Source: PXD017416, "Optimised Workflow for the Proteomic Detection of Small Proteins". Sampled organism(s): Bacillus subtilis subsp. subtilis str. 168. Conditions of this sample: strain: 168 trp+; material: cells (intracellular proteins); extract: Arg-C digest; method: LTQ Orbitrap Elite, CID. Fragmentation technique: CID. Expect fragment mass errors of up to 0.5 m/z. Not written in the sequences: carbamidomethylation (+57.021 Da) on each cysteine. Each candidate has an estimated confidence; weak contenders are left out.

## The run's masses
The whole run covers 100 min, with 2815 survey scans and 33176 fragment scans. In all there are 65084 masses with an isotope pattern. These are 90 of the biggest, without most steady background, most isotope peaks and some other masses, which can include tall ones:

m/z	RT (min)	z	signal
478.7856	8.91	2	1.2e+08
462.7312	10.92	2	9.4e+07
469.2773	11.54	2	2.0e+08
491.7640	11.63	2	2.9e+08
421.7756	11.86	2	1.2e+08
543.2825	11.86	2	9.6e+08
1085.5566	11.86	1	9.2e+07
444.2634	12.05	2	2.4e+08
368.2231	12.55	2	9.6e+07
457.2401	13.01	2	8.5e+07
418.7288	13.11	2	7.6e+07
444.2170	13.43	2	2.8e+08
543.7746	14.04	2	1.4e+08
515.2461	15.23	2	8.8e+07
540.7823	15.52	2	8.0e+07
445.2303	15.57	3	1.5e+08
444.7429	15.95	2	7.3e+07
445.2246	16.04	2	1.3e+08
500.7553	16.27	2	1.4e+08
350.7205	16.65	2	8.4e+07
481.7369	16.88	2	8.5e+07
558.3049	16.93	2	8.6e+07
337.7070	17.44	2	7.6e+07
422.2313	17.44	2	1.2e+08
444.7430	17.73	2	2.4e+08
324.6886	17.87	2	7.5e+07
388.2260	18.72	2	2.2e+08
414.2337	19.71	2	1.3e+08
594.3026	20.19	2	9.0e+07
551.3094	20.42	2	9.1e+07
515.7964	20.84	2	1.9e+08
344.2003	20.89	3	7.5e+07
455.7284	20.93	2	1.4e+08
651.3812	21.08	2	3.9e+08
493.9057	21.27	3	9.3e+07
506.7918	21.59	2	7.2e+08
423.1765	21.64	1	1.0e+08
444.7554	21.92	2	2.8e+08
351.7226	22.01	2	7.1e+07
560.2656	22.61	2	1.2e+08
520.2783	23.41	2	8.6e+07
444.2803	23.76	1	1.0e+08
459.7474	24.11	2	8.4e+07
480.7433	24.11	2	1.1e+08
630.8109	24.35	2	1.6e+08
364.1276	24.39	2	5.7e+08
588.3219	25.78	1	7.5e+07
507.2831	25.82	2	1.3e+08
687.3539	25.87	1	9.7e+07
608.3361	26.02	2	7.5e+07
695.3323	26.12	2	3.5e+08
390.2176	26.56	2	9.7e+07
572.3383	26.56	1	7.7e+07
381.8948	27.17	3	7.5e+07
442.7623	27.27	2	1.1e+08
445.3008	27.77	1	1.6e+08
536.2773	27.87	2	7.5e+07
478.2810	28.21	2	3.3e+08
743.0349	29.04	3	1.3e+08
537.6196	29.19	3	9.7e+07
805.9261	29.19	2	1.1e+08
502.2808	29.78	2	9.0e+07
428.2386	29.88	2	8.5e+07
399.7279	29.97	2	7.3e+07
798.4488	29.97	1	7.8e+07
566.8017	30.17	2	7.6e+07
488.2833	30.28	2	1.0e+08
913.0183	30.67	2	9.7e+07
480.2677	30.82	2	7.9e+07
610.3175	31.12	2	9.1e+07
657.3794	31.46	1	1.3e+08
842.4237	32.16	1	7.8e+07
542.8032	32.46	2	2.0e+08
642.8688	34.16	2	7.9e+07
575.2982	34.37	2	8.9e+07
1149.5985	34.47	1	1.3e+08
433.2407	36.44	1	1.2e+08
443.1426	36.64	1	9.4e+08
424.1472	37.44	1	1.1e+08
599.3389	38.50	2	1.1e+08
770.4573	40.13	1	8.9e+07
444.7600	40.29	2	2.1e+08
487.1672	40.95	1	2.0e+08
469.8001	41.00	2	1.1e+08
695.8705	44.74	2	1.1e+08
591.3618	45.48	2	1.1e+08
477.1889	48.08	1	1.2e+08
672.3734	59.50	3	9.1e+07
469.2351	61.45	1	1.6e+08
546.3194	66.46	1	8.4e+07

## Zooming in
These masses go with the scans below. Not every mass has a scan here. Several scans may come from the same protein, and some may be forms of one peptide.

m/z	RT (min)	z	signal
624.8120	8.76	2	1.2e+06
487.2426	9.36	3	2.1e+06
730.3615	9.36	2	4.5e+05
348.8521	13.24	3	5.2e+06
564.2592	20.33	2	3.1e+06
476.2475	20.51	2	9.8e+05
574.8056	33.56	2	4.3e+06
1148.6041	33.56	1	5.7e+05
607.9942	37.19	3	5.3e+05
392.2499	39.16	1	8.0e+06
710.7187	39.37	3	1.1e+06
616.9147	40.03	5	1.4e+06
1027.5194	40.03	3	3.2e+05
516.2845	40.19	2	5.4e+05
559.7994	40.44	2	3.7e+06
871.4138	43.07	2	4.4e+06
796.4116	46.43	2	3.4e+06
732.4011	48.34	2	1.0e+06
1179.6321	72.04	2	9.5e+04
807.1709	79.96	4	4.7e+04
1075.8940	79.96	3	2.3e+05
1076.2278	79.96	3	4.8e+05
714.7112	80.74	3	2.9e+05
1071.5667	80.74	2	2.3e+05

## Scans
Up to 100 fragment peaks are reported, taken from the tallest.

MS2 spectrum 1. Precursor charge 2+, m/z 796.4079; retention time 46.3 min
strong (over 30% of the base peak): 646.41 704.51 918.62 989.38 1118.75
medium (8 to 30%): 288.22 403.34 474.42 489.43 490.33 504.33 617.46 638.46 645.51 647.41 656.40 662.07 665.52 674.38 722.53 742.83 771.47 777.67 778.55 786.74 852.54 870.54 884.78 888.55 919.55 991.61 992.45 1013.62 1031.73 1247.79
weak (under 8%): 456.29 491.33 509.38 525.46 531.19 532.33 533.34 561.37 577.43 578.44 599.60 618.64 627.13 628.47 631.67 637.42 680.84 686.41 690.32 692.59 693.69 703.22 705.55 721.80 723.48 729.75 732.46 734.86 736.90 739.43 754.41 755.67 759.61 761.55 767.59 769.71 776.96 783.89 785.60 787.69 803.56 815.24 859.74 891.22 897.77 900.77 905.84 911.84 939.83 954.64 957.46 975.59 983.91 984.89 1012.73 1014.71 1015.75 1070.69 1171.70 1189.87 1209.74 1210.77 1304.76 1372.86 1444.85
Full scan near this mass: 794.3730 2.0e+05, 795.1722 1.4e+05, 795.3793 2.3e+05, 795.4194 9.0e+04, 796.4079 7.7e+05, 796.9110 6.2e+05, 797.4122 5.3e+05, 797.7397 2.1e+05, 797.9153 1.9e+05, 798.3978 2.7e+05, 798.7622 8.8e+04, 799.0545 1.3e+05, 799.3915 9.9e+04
Best candidate: SGSIESIDVSLTDLR (confident, 99%)
Peak annotations: y2 (288.22), y3 (403.34), b5-H2O (456.29), b5 (474.42), y4 (504.33), b6 (561.37), y5 (617.46), y5 13C (618.64), a7 (646.41), b7-H2O (656.40), b7 (674.38), y6-H2O (686.41), y6 (704.51), y6 13C (705.55), b8-H2O (771.47), y7-H2O (785.60), y7 (803.56), b9-H2O (870.54), b9 (888.55), y8 (918.62), y8 13C (919.55), b10-H2O (957.46), b10 (975.59), y9-H2O (1013.62), y9 (1031.73), b11-H2O (1070.69), y10 (1118.75), b12-H2O (1171.70), y11 (1247.79), b13 (1304.76)

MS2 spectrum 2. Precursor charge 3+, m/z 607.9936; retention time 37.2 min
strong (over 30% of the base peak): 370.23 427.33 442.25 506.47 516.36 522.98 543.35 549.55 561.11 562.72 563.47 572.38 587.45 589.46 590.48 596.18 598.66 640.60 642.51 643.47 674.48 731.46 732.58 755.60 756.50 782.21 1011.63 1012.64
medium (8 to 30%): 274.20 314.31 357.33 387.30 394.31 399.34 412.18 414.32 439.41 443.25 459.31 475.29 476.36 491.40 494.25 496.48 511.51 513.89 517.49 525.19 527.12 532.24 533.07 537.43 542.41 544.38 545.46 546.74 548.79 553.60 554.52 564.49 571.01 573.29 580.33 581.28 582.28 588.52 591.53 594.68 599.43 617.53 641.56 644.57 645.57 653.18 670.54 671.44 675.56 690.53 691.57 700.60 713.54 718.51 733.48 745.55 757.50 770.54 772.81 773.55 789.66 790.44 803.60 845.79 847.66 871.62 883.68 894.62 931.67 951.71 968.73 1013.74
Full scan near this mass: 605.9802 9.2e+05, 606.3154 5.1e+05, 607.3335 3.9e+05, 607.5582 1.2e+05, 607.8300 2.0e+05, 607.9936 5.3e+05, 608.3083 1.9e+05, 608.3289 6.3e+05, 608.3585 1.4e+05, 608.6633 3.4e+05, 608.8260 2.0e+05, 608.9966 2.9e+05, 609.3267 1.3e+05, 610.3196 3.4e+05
Best candidate: MKIGIVGATGYGGTELVR (fairly confident, 90%)
Peak annotations: y2 (274.20), y3 (387.30), y9 2+ (476.36), y4 (516.36), y4 13C (517.49), b5 (543.35), b5 13C (544.38), y11 2+ (562.72), y5 (617.53), y13 2+ (640.60), b6 (642.51), b6 13C (643.47), y6 (674.48), y6 13C (675.56), b15 2+ (718.51), y7 (731.46), y7 13C (732.58), b8 (770.54), y16 2+ (782.21), b9 (871.62), y8 (894.62)

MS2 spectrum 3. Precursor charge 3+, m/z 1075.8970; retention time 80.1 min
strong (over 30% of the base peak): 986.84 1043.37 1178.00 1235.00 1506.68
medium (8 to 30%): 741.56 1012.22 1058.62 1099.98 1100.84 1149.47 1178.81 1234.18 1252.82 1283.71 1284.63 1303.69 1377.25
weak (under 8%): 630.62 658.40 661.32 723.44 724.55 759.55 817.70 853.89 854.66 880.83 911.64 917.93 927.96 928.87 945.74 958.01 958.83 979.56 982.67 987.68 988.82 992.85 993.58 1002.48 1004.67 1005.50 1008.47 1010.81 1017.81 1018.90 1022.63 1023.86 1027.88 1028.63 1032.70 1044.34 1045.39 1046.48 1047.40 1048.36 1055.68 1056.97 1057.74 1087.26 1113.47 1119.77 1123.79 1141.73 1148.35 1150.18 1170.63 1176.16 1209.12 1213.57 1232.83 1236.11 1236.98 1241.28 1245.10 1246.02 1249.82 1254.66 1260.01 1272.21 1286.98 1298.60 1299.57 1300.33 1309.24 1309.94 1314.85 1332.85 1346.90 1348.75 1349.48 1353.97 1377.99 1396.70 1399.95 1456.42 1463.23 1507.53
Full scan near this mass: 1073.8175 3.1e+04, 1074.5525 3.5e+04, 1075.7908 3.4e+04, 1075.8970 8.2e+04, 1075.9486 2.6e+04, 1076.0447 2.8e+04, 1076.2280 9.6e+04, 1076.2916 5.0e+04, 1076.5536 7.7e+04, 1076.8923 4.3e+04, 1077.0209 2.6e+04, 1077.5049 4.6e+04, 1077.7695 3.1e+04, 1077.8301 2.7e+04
Best candidate: TISGDGEVIGVLIGENVQSIAQELIHYGADK (fairly confident, 90%)
Peak annotations: y18 2+ (986.84), y19 2+ (1043.37), y20 2+ (1099.98), b12 (1141.73), y21 2+ (1149.47), y22 2+ (1178.00), y23 2+ (1234.18), b13 (1254.66), y24 2+ or a14 (1283.71), y29 2+ (1506.68)

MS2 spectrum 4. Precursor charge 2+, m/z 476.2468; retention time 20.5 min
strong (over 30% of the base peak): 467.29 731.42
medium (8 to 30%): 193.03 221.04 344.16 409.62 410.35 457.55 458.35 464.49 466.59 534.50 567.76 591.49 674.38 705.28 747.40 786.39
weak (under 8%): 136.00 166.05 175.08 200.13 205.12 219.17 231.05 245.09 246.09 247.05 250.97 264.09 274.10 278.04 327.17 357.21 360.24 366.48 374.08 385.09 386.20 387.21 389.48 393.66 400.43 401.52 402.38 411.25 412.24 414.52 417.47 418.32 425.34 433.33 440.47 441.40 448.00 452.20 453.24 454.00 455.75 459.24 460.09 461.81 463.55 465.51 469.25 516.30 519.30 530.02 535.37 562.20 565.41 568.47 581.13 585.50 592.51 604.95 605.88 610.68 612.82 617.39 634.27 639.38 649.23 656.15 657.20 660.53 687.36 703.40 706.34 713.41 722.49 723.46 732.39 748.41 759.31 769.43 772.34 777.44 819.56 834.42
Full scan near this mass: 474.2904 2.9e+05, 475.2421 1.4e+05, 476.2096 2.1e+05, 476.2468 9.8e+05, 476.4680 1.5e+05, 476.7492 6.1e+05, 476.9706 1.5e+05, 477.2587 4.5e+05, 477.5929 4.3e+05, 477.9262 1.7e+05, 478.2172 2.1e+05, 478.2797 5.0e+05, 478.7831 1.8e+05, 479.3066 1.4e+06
Relative to scan 2, this peptide measures about 870.48 Da lighter. Recurring here: scan 2's y2, y3, y4, y5, y6 and y7.
Best candidate: GYGGTELVR (confident, 99%)
Peak annotations: Y immonium (136.00), y1 (175.08), a2 (193.03), b2 (221.04), y2 (274.10), b3 (278.04), y3 (387.21), p-H2O 2+ (467.29), y4 (516.30), y5 (617.39), y6 (674.38), y7-H2O (713.41), y7 (731.42), y7 13C (732.39), b8-H2O (759.31), b8 (777.44)

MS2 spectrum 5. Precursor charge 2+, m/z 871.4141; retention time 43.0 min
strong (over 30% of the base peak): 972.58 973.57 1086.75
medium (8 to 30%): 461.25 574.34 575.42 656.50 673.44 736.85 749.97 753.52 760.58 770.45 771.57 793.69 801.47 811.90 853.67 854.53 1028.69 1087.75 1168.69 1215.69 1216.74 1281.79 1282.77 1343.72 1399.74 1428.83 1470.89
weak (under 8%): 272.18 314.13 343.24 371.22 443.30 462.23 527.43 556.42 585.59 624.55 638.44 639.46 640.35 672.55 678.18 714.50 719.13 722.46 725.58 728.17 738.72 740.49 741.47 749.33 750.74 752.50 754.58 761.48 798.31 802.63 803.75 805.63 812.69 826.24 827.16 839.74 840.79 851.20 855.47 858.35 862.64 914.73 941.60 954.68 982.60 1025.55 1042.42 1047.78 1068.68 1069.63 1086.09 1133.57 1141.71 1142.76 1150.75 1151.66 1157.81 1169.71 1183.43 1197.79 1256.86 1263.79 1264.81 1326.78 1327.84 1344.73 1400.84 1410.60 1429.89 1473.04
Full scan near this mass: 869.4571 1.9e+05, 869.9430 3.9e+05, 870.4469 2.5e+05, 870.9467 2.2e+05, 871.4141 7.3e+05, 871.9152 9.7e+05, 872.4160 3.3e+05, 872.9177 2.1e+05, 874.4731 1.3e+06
Best candidate: GVIEQENPDSVIFGHT (confident, 99%)
Peak annotations: y4-H2O (443.30), y4 (461.25), y4 13C (462.23), b5 (527.43), y5-H2O (556.42), y5 (574.34), y5 13C (575.42), b6-H2O (638.44), b6 (656.50), y6 (673.44), y13 2+ (736.85), b7-H2O (752.50), b7-NH3 (753.52), b7-NH3 13C (754.58), y7 (760.58), y7 13C (761.48), b7 (770.45), b7 13C (771.57), y14 2+ (793.69), y9 (972.58), y9 13C (973.57), b9 (982.60), y10-H2O (1068.68), y10 (1086.75), y10 13C (1087.75), b11-H2O (1150.75), b11-NH3 (1151.66), b11 (1168.69), b11 13C (1169.71), y11 (1215.69), y11 13C (1216.74), b12-H2O (1263.79), b12-NH3 (1264.81), b12 (1281.79), b12 13C (1282.77), y12-NH3 (1326.78), y12 (1343.72), y12 13C (1344.73), b13 (1428.83), b13 13C (1429.89)

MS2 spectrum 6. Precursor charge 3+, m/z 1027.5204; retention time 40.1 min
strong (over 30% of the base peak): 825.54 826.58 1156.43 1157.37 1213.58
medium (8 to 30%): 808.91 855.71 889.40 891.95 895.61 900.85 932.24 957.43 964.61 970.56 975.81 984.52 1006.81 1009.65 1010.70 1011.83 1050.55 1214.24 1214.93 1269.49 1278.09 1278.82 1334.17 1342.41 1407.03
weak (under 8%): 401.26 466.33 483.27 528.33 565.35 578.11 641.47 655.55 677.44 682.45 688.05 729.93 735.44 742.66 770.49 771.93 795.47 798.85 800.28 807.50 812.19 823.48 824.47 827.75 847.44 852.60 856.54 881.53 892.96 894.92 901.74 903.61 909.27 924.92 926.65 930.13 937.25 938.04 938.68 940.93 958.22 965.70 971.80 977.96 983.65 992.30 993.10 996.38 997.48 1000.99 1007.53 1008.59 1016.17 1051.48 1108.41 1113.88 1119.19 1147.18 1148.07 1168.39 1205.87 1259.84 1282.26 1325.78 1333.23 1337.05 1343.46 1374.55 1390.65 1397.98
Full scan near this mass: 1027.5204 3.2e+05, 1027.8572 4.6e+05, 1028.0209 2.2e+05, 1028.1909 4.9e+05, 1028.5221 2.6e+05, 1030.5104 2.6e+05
Best candidate: GVIEQENPDSVIFGHTAMGKDLSPKLAAR (fairly confident, 90%)
Peak annotations: y6 (655.55), y14 2+ (729.93), b7 (770.49), y8 (855.71), y8 13C (856.54), y17-NH3 2+ or y17-H2O 2+ (891.95), y17 2+ (900.85), y18 2+ (957.43), y9 (970.56), y27 3+ (975.81), y19 2+ (1006.81), y20 2+ (1050.55), y22 2+ (1156.43), b23 2+ or y23 2+ (1213.58), y24 2+ (1278.09)

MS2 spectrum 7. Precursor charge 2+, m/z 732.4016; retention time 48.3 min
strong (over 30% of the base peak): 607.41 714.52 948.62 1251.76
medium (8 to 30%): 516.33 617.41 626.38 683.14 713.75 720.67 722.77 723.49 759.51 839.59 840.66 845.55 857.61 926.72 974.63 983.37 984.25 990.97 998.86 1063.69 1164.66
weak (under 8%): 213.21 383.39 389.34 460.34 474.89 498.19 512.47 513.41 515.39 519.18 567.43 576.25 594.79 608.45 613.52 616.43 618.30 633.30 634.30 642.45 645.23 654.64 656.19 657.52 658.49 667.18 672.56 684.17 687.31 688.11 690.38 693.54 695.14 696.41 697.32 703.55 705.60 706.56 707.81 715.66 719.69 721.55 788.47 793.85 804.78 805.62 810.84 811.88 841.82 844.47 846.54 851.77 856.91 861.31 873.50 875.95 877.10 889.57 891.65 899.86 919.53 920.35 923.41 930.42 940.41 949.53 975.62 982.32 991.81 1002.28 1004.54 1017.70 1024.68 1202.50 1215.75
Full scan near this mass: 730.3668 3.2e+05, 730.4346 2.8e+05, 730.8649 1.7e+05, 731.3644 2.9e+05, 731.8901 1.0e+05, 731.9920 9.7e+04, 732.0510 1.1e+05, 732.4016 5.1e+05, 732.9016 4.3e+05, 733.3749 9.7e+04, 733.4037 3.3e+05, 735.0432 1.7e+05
Best candidate: VISTDPMIFATIR (confident, 99%)
Peak annotations: b2 (213.21), b4-H2O (383.39), y3 (389.34), y4 (460.34), b5 (516.33), y5 (607.41), y5 13C (608.45), b6 (613.52), y11-H2O 2+ (617.41), y11 2+ (626.38), y12 2+ (683.14), y6-NH3 (703.55), y6 (720.67), y6 13C (721.55), p-H2O 2+ (723.49), b8-H2O (839.59), b8 (857.61), y8 (948.62), y8 13C (949.53), b9 (1004.54), y9 (1063.69), y10 (1164.66), y11 (1251.76)

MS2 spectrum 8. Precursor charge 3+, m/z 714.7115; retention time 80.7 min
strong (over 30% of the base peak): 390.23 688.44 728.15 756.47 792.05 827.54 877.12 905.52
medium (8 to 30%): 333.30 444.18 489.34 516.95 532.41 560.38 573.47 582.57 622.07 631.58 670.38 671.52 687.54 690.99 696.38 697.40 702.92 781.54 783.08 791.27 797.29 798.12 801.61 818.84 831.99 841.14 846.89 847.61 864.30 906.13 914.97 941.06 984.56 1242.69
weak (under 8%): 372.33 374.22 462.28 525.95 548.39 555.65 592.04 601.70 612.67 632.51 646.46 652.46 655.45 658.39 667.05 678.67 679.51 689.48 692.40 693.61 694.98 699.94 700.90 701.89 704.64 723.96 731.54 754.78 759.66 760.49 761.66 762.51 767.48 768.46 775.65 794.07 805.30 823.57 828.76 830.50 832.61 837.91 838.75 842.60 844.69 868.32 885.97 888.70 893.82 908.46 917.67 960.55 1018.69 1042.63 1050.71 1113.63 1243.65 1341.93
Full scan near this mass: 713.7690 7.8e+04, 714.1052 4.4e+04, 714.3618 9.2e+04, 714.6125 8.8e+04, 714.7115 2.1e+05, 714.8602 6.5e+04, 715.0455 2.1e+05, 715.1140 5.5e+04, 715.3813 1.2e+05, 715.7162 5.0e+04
Best candidate: EGFQPLQELAEVLGAAVGASR (confident, 99%)
Peak annotations: y3 (333.30), y4 (390.23), b4-H2O (444.18), b4 (462.28), y5 (489.34), y6 (560.38), b11 2+ (622.07), y8-H2O (670.38), b12 2+ (671.52), y8 (688.44), y8 13C (689.48), b13 2+ (728.15), b14 2+ (756.47), b15-H2O 2+ (783.08), b15 2+ (792.05), y9 (801.61), b16 2+ (827.54), y17-H2O 2+ (831.99), y17 2+ (841.14), b17 2+ (877.12), b19 2+ (941.06), b20 2+ (984.56), b9 (1042.63), b10 (1113.63), b11 (1242.69), b11 13C (1243.65)

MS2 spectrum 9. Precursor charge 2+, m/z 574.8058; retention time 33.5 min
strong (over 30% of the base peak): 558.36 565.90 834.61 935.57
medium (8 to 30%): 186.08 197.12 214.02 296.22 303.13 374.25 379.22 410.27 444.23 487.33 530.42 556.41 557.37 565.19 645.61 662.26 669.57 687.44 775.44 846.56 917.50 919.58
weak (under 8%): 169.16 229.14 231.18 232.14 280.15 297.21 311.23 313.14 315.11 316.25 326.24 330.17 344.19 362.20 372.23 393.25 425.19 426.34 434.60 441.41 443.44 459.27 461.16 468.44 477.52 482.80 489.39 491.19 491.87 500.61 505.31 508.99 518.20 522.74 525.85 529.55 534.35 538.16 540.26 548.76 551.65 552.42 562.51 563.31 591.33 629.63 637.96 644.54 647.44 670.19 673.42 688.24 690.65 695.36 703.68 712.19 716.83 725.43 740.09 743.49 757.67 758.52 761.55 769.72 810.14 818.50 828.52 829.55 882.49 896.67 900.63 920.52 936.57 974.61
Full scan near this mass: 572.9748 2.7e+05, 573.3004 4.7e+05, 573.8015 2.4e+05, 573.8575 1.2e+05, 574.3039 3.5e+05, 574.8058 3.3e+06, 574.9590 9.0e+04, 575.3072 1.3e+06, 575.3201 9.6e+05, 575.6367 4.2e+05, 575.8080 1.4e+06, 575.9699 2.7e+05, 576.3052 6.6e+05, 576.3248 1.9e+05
Best candidate: NVTFEAIAAGR (confident, 99%)
Peak annotations: a2 (186.08), b2-NH3 (197.12), b2 (214.02), y2 (232.14), y3 (303.13), b3 (315.11), y4 (374.25), b4-H2O (444.23), y5 (487.33), y6 (558.36), p-H2O 2+ (565.90), b5 (591.33), b6 (662.26), y7 (687.44), b7 (775.44), b8-H2O (828.52), y8 (834.61), b8 (846.56), b9 (917.50), y9 (935.57), y9 13C (936.57), b10 (974.61)

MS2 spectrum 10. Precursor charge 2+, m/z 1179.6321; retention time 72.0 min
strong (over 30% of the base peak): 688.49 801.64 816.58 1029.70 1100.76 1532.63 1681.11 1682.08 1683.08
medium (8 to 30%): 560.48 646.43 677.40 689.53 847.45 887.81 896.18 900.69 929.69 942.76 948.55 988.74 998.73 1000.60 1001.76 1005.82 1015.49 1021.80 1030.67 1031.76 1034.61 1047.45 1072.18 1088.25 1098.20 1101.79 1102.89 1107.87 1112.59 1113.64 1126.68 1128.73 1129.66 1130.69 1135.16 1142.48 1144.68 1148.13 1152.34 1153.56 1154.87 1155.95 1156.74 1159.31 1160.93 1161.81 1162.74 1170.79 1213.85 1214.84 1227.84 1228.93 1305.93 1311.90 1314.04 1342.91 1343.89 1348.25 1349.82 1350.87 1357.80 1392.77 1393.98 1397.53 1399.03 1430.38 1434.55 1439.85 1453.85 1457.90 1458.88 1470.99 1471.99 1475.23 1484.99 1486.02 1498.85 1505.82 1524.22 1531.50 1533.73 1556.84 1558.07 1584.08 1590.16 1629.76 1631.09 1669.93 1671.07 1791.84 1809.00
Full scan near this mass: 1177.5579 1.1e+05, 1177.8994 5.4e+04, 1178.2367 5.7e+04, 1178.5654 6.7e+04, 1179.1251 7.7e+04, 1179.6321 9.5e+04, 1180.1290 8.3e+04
Best candidate: SKEGFQPLQELAEVLGAAVGASR at M+1 (confident, 99%)
Peak annotations: y6 (560.48), b6 (677.40), y8 (688.49), y8 13C (689.53), y9 (801.64), y10 (900.69), y11 (1029.70), y11 13C (1030.67), y12 (1100.76), y12 13C (1101.79), b10-H2O (1126.68), b10 (1144.68), y13 (1213.85), y13 13C (1214.84), y14 (1342.91), b13-H2O (1439.85), b13 (1457.90), b13 13C (1458.88), y15 (1470.99), y15 13C (1471.99), y16 (1584.08), b15 (1669.93), b15 13C (1671.07), y17 (1681.11), y17 13C (1682.08), y18 (1809.00)

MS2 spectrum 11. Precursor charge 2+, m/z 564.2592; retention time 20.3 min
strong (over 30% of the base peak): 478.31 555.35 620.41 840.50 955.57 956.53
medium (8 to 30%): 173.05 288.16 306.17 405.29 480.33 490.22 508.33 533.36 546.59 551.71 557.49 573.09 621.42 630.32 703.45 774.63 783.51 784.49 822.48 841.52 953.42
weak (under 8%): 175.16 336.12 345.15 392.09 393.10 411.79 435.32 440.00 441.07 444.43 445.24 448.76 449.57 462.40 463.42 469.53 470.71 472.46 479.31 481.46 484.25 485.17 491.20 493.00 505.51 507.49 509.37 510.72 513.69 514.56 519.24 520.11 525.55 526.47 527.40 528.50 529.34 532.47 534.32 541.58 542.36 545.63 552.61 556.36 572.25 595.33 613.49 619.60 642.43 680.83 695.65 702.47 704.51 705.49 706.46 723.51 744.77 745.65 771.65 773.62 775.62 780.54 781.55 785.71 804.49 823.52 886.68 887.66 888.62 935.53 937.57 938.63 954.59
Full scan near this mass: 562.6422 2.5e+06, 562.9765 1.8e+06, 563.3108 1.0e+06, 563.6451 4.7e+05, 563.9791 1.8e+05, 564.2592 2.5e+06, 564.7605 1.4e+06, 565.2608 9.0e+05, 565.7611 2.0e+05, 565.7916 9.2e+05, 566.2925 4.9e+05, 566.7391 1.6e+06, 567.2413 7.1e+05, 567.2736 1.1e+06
Best candidate: TADGYSQVMR (confident, 99%)
Peak annotations: b2 (173.05), y1 (175.16), b3 (288.16), y2 (306.17), b4 (345.15), y3 (405.29), y8 2+ (478.31), a5 (480.33), b5-H2O (490.22), b5-H2O 13C (491.20), b5 (508.33), b5 13C (509.37), y4 (533.36), y4 13C (534.32), p-H2O 2+ (555.35), b6 (595.33), y5 (620.41), y5 13C (621.42), y6 (783.51), y6 13C (784.49), b8-H2O (804.49), b8 (822.48), y7 (840.50), y7 13C (841.52), b9-H2O (935.53), b9 (953.42), b9 13C (954.59), y8 (955.57), y8 13C (956.53)

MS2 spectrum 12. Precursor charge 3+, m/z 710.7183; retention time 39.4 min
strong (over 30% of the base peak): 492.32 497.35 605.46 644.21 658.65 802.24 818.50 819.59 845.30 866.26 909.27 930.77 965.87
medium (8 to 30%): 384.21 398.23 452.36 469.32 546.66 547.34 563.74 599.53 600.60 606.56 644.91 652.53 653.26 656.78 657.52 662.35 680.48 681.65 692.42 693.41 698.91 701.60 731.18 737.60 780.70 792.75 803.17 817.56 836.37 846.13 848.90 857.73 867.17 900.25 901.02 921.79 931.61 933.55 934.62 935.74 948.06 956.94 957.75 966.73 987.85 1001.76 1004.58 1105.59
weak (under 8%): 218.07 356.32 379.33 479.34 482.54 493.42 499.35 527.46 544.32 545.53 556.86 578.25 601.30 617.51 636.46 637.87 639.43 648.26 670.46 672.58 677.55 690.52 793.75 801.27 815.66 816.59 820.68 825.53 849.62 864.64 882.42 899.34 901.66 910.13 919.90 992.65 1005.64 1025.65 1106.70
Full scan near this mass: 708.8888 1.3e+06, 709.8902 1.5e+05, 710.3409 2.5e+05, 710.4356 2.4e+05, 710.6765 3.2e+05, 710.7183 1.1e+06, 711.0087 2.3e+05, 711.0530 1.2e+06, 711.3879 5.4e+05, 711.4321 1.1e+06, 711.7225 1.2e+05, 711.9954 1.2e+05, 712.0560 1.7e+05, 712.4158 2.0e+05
Best candidate: TVIQEVVKKTADGVDLSEAK (fairly confident, 90%)
Peak annotations: y2 (218.07), y5 (547.34), b10 2+ or y16 3+ (563.74), b11 2+ (599.53), y12 2+ (617.51), y18 3+ (644.21), b6-NH3 (653.26), b12 2+ (656.78), y6 (662.35), b6 (670.46), y13 2+ (681.65), y14 2+ (731.18), y15 2+ (780.70), b15 2+ (792.75), y8 (818.50), y16 2+ (845.30), b16 2+ (848.90), y17 2+ (909.27), y9 (933.55), y9 13C (934.62), b18-H2O 2+ (948.06), y18 2+ (965.87), b19 2+ (992.65), y10 (1004.58), y10 13C (1005.64), b9 (1025.65), y11 (1105.59), y11 13C (1106.70)

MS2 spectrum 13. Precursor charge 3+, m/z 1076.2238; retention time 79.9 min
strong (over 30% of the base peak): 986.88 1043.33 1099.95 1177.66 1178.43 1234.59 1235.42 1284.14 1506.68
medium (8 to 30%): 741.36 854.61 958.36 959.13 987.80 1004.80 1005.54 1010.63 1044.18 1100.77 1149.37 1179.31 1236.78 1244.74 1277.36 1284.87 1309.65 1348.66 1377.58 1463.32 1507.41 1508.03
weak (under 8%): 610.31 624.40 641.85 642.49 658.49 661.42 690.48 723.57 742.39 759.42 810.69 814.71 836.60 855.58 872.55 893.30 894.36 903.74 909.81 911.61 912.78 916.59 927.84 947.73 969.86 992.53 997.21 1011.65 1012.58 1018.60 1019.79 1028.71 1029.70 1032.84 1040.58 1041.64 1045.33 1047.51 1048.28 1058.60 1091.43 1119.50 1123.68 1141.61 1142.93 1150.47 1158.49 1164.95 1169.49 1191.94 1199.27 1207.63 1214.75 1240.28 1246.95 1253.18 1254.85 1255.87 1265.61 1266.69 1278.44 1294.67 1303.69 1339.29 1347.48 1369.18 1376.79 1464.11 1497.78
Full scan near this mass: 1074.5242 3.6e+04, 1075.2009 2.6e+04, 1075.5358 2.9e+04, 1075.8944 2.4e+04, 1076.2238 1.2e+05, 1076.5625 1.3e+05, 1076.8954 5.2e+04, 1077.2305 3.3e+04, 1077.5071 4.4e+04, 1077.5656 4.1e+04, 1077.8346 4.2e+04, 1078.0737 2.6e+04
Best candidate: TISGDGEVIGVLIGEN(deam)VQSIAQELIHYGADK (tentative, 40%) / TISGDGEVIGVLIGENVQ(deam)SIAQELIHYGADK (doubtful, 30%) / TISGDGEVIGVLIGENVQSIAQ(deam)ELIHYGADK (doubtful, 20%)
Peak annotations for the first candidate: b8-H2O (741.36), b8-H2O 13C (742.39), b8 (759.42), b9 (872.55), y8 (916.59), y17 2+ (958.36), y18 2+ (986.88), b11-H2O (1010.63), b11-H2O 13C (1011.65), y19 2+ (1043.33), y20 2+ (1099.95), b12 (1141.61), y21 2+ (1149.37), y22 2+ (1178.43), y23 2+ (1234.59), b13-H2O (1236.78), y11 (1244.74), y24 2+ (1284.14), y25 2+ (1348.66), y26 2+ (1377.58), y28 2+ (1463.32), y29 2+ (1506.68)

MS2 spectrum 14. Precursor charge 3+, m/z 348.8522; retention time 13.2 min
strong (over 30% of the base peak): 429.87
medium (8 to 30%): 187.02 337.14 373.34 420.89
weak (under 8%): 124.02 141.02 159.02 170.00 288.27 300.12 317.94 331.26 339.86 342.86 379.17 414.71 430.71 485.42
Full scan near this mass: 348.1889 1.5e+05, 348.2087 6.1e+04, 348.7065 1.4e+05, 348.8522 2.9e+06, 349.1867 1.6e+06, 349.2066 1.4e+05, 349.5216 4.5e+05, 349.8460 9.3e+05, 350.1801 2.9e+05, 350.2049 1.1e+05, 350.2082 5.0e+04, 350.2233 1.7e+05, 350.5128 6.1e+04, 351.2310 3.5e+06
Best candidate: GEIRDGELR (leaning, 75%)
Peak annotations: a2 (159.02), b2 (187.02), y2 (288.27), p-H2O 3+ (342.86), y6 2+ (373.34), y7-H2O 2+ (420.89), y7 2+ (429.87), y8-H2O 2+ (485.42)

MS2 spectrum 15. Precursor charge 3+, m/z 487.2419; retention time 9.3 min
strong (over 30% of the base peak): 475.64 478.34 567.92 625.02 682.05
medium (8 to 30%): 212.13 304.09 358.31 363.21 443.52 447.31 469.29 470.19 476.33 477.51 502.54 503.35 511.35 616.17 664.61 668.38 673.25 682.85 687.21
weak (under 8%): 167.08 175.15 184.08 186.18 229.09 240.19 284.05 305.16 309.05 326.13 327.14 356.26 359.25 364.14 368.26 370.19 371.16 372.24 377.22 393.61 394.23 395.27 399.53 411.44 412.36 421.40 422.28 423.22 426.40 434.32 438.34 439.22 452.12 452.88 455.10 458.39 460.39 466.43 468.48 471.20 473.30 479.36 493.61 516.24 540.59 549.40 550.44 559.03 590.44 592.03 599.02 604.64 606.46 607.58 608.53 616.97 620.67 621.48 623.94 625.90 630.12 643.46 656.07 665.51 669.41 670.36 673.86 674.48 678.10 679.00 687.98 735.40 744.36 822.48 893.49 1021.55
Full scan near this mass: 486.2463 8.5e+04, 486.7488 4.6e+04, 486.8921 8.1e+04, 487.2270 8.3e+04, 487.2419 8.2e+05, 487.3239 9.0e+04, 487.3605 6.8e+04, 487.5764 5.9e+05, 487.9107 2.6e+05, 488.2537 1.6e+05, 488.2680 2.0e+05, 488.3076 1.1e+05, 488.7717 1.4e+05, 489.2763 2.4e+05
Best candidate: PNNIQASEKDTSR (confident, 99%)
Peak annotations: y1 (175.15), b2 (212.13), y5 2+ (304.09), b3 (326.13), y3 (363.21), y3 13C (364.14), b4 (439.22), y8 2+ (447.31), y4 (478.34), y4 13C (479.36), y9-H2O 2+ (502.54), y9 2+ (511.35), y10 2+ (567.92), y5 (606.46), y11 2+ (625.02), y12 2+ (682.05), y6 (735.40), y7 (822.48), y8 (893.49), y9 (1021.55)

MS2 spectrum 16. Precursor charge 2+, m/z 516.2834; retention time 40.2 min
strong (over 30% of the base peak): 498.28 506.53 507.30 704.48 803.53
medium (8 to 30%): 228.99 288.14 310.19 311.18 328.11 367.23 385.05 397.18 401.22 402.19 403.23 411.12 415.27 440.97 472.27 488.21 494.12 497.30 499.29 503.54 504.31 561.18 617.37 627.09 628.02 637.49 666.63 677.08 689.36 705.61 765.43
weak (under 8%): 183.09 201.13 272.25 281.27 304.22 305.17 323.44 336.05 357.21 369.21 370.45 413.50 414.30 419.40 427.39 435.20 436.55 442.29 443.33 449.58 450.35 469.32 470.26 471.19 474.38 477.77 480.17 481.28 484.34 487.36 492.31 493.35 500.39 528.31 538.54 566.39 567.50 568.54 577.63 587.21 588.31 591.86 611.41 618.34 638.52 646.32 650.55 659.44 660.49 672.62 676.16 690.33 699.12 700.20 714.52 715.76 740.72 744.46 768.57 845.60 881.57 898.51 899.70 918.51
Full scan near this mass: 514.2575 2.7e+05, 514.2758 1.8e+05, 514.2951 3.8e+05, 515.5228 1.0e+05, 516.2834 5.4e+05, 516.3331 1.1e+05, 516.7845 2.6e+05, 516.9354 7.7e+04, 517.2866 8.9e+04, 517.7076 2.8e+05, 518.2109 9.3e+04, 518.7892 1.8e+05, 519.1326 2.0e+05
Against scan 1, the neutral mass is about 560.25 Da lighter. The peaks in common include that scan's y2, y4, y5, y6, y7 and y8. Moved by the same mass: that scan's b9 to 328.11 (b3 here), b10 to 415.27 (b4 here), b13 to 744.46 (b7 here).
Best candidate: IDVSLTDLR (fairly confident, 90%)
Peak annotations: a2 (201.13), b2 (228.99), y2 (288.14), b3-H2O (310.19), b3 (328.11), b4-H2O (397.18), y7 2+ (402.19), b4 (415.27), y4 (504.31), b5 (528.31), b6-H2O (611.41), y5 (617.37), y5 13C (618.34), y6 (704.48), y6 13C (705.61), b7 (744.46), y7 (803.53), y8 (918.51)

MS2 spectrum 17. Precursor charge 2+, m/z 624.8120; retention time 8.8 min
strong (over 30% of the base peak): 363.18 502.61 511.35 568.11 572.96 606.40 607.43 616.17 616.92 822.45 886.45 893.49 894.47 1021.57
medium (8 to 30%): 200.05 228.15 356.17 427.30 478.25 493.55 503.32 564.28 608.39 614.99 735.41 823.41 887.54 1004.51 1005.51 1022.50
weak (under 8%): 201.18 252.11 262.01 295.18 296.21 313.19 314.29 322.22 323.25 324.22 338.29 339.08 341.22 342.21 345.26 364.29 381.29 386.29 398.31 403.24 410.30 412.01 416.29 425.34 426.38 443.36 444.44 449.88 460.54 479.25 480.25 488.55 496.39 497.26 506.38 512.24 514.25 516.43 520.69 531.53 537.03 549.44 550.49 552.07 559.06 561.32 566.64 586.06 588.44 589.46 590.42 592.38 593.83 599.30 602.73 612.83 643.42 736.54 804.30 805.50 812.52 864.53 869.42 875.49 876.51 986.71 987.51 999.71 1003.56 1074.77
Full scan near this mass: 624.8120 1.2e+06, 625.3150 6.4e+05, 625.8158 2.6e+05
Against scan 15, this peptide measures about 211.09 Da lighter. Recurring here: that scan's y4, y5, y6, y7, y8, y9, y9 2+ and y10 2+. Shifted by that mass: scan 15's b4 to 228.15 (b2 here).
Best candidate: NIQASEKDTSR (confident, 99%)
Peak annotations: a2 (200.05), b2 (228.15), b3-H2O (338.29), y3-H2O (345.26), b3 (356.17), y3 (363.18), y3 13C (364.29), b4-NH3 (410.30), b4 (427.30), y4 (478.25), y4 13C (479.25), b5-H2O (496.39), b5-NH3 (497.26), y9 2+ (511.35), b5 (514.25), y10 2+ (568.11), y5-H2O (588.44), y5 (606.40), p-H2O 2+ (616.17), b6 (643.42), y6 (735.41), y6 13C (736.54), y7 (822.45), y7 13C (823.41), b8-NH3 (869.42), y8-H2O (875.49), b8 (886.45), b8 13C (887.54), y8 (893.49), y8 13C (894.47), b9 (987.51), y9-H2O (1003.56), y9-NH3 (1004.51), y9-NH3 13C (1005.51), y9 (1021.57), y9 13C (1022.50)

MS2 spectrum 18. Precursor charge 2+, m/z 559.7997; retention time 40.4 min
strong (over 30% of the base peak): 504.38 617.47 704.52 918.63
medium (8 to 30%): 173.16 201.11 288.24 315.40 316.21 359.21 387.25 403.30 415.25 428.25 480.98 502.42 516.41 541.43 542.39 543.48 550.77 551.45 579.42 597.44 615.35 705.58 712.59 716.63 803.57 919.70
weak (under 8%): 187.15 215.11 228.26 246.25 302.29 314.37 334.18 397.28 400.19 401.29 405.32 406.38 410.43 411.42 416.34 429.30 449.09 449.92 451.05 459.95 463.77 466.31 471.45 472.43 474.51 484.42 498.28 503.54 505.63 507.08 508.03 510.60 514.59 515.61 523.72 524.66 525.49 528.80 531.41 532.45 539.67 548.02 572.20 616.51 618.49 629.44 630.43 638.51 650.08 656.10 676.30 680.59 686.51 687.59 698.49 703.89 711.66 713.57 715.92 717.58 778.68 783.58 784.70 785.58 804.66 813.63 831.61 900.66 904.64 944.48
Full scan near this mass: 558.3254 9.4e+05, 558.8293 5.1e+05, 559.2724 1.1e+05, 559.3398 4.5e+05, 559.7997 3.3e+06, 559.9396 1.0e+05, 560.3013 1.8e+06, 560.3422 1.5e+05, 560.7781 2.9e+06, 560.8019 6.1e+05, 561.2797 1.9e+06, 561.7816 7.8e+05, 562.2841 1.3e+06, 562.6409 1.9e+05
Relative to scan 16, this peptide measures about 87.03 Da heavier. Shared peaks include that scan's y4, y5, y6, y7 and y8. Moved by the same mass: scan 16's b2 to 316.21 (b3 here), b3 to 415.25 (b4 here), b4 to 502.42 (b5 here), b5 to 615.35 (b6 here), b7 to 831.61 (b8 here).
Best candidate: SIDVSLTDLR (fairly confident, 90%)
Peak annotations: a2 (173.16), b2 (201.11), a3 or y2 (288.24), b3 (316.21), a4 (387.25), b4-H2O (397.28), y3 (403.30), b4 (415.25), b4 13C (416.34), b5-H2O (484.42), b5 (502.42), b5 13C (503.54), y4 (504.38), y9 2+ (516.41), p-H2O 2+ (550.77), b6-H2O (597.44), b6 (615.35), b6 13C (616.51), y5 (617.47), y5 13C (618.49), y6-H2O (686.51), b7-H2O (698.49), y6 (704.52), y6 13C (705.58), y7 (803.57), y7 13C (804.66), b8 (831.61), y8-H2O (900.66), y8 (918.63), y8 13C (919.70)

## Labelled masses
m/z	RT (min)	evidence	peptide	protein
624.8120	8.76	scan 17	NIQASEKDTSR	etfA
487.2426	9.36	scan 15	PNNIQASEKDTSR	etfA
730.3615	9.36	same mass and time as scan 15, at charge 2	PNNIQASEKDTSR	etfA
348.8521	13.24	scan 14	GEIRDGELR (uncertain)	etfA, if the peptide is right
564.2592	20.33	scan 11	TADGYSQVMR	etfA
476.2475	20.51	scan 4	GYGGTELVR	argC
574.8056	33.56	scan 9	NVTFEAIAAGR	etfA
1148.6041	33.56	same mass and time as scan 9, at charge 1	NVTFEAIAAGR	etfA
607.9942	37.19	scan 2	MKIGIVGATGYGGTELVR	argC
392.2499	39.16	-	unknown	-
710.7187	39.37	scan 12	TVIQEVVKKTADGVDLSEAK	etfA
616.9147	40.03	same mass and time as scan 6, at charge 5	GVIEQENPDSVIFGHTAMGKDLSPKLAAR	etfA
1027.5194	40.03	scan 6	GVIEQENPDSVIFGHTAMGKDLSPKLAAR	etfA
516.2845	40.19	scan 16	IDVSLTDLR	etfA
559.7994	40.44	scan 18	SIDVSLTDLR	etfA
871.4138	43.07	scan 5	GVIEQENPDSVIFGHT	etfA
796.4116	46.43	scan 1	SGSIESIDVSLTDLR	etfA
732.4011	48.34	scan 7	VISTDPMIFATIR	etfA
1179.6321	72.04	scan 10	SKEGFQPLQELAEVLGAAVGASR at M+1	etfA
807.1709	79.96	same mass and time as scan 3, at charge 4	TISGDGEVIGVLIGENVQSIAQELIHYGADK	etfA
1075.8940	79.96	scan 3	TISGDGEVIGVLIGENVQSIAQELIHYGADK	etfA
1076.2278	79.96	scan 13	TISGDGEVIGVLIGEN(deam)VQSIAQELIHYGADK (site uncertain)	etfA
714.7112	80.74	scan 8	EGFQPLQELAEVLGAAVGASR	etfA
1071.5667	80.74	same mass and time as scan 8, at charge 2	EGFQPLQELAEVLGAAVGASR	etfA

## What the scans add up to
- Scans 1, 3, 5, 6, 7, 8, 9, 10, 11, 12, 13, 15, 16, 17 and 18: 14 peptides of Electron transfer flavoprotein subunit alpha (etfA, P94551). These scans cover residues 18-59, 72-110, 144-204 and 215-237 of its 325 residues. Scan 14 may belong here too.
- Scans 2 and 4: 2 peptides of N-acetyl-gamma-glutamyl-phosphate reductase (argC, P23715). These scans cover residues 1-18 of its 345 residues.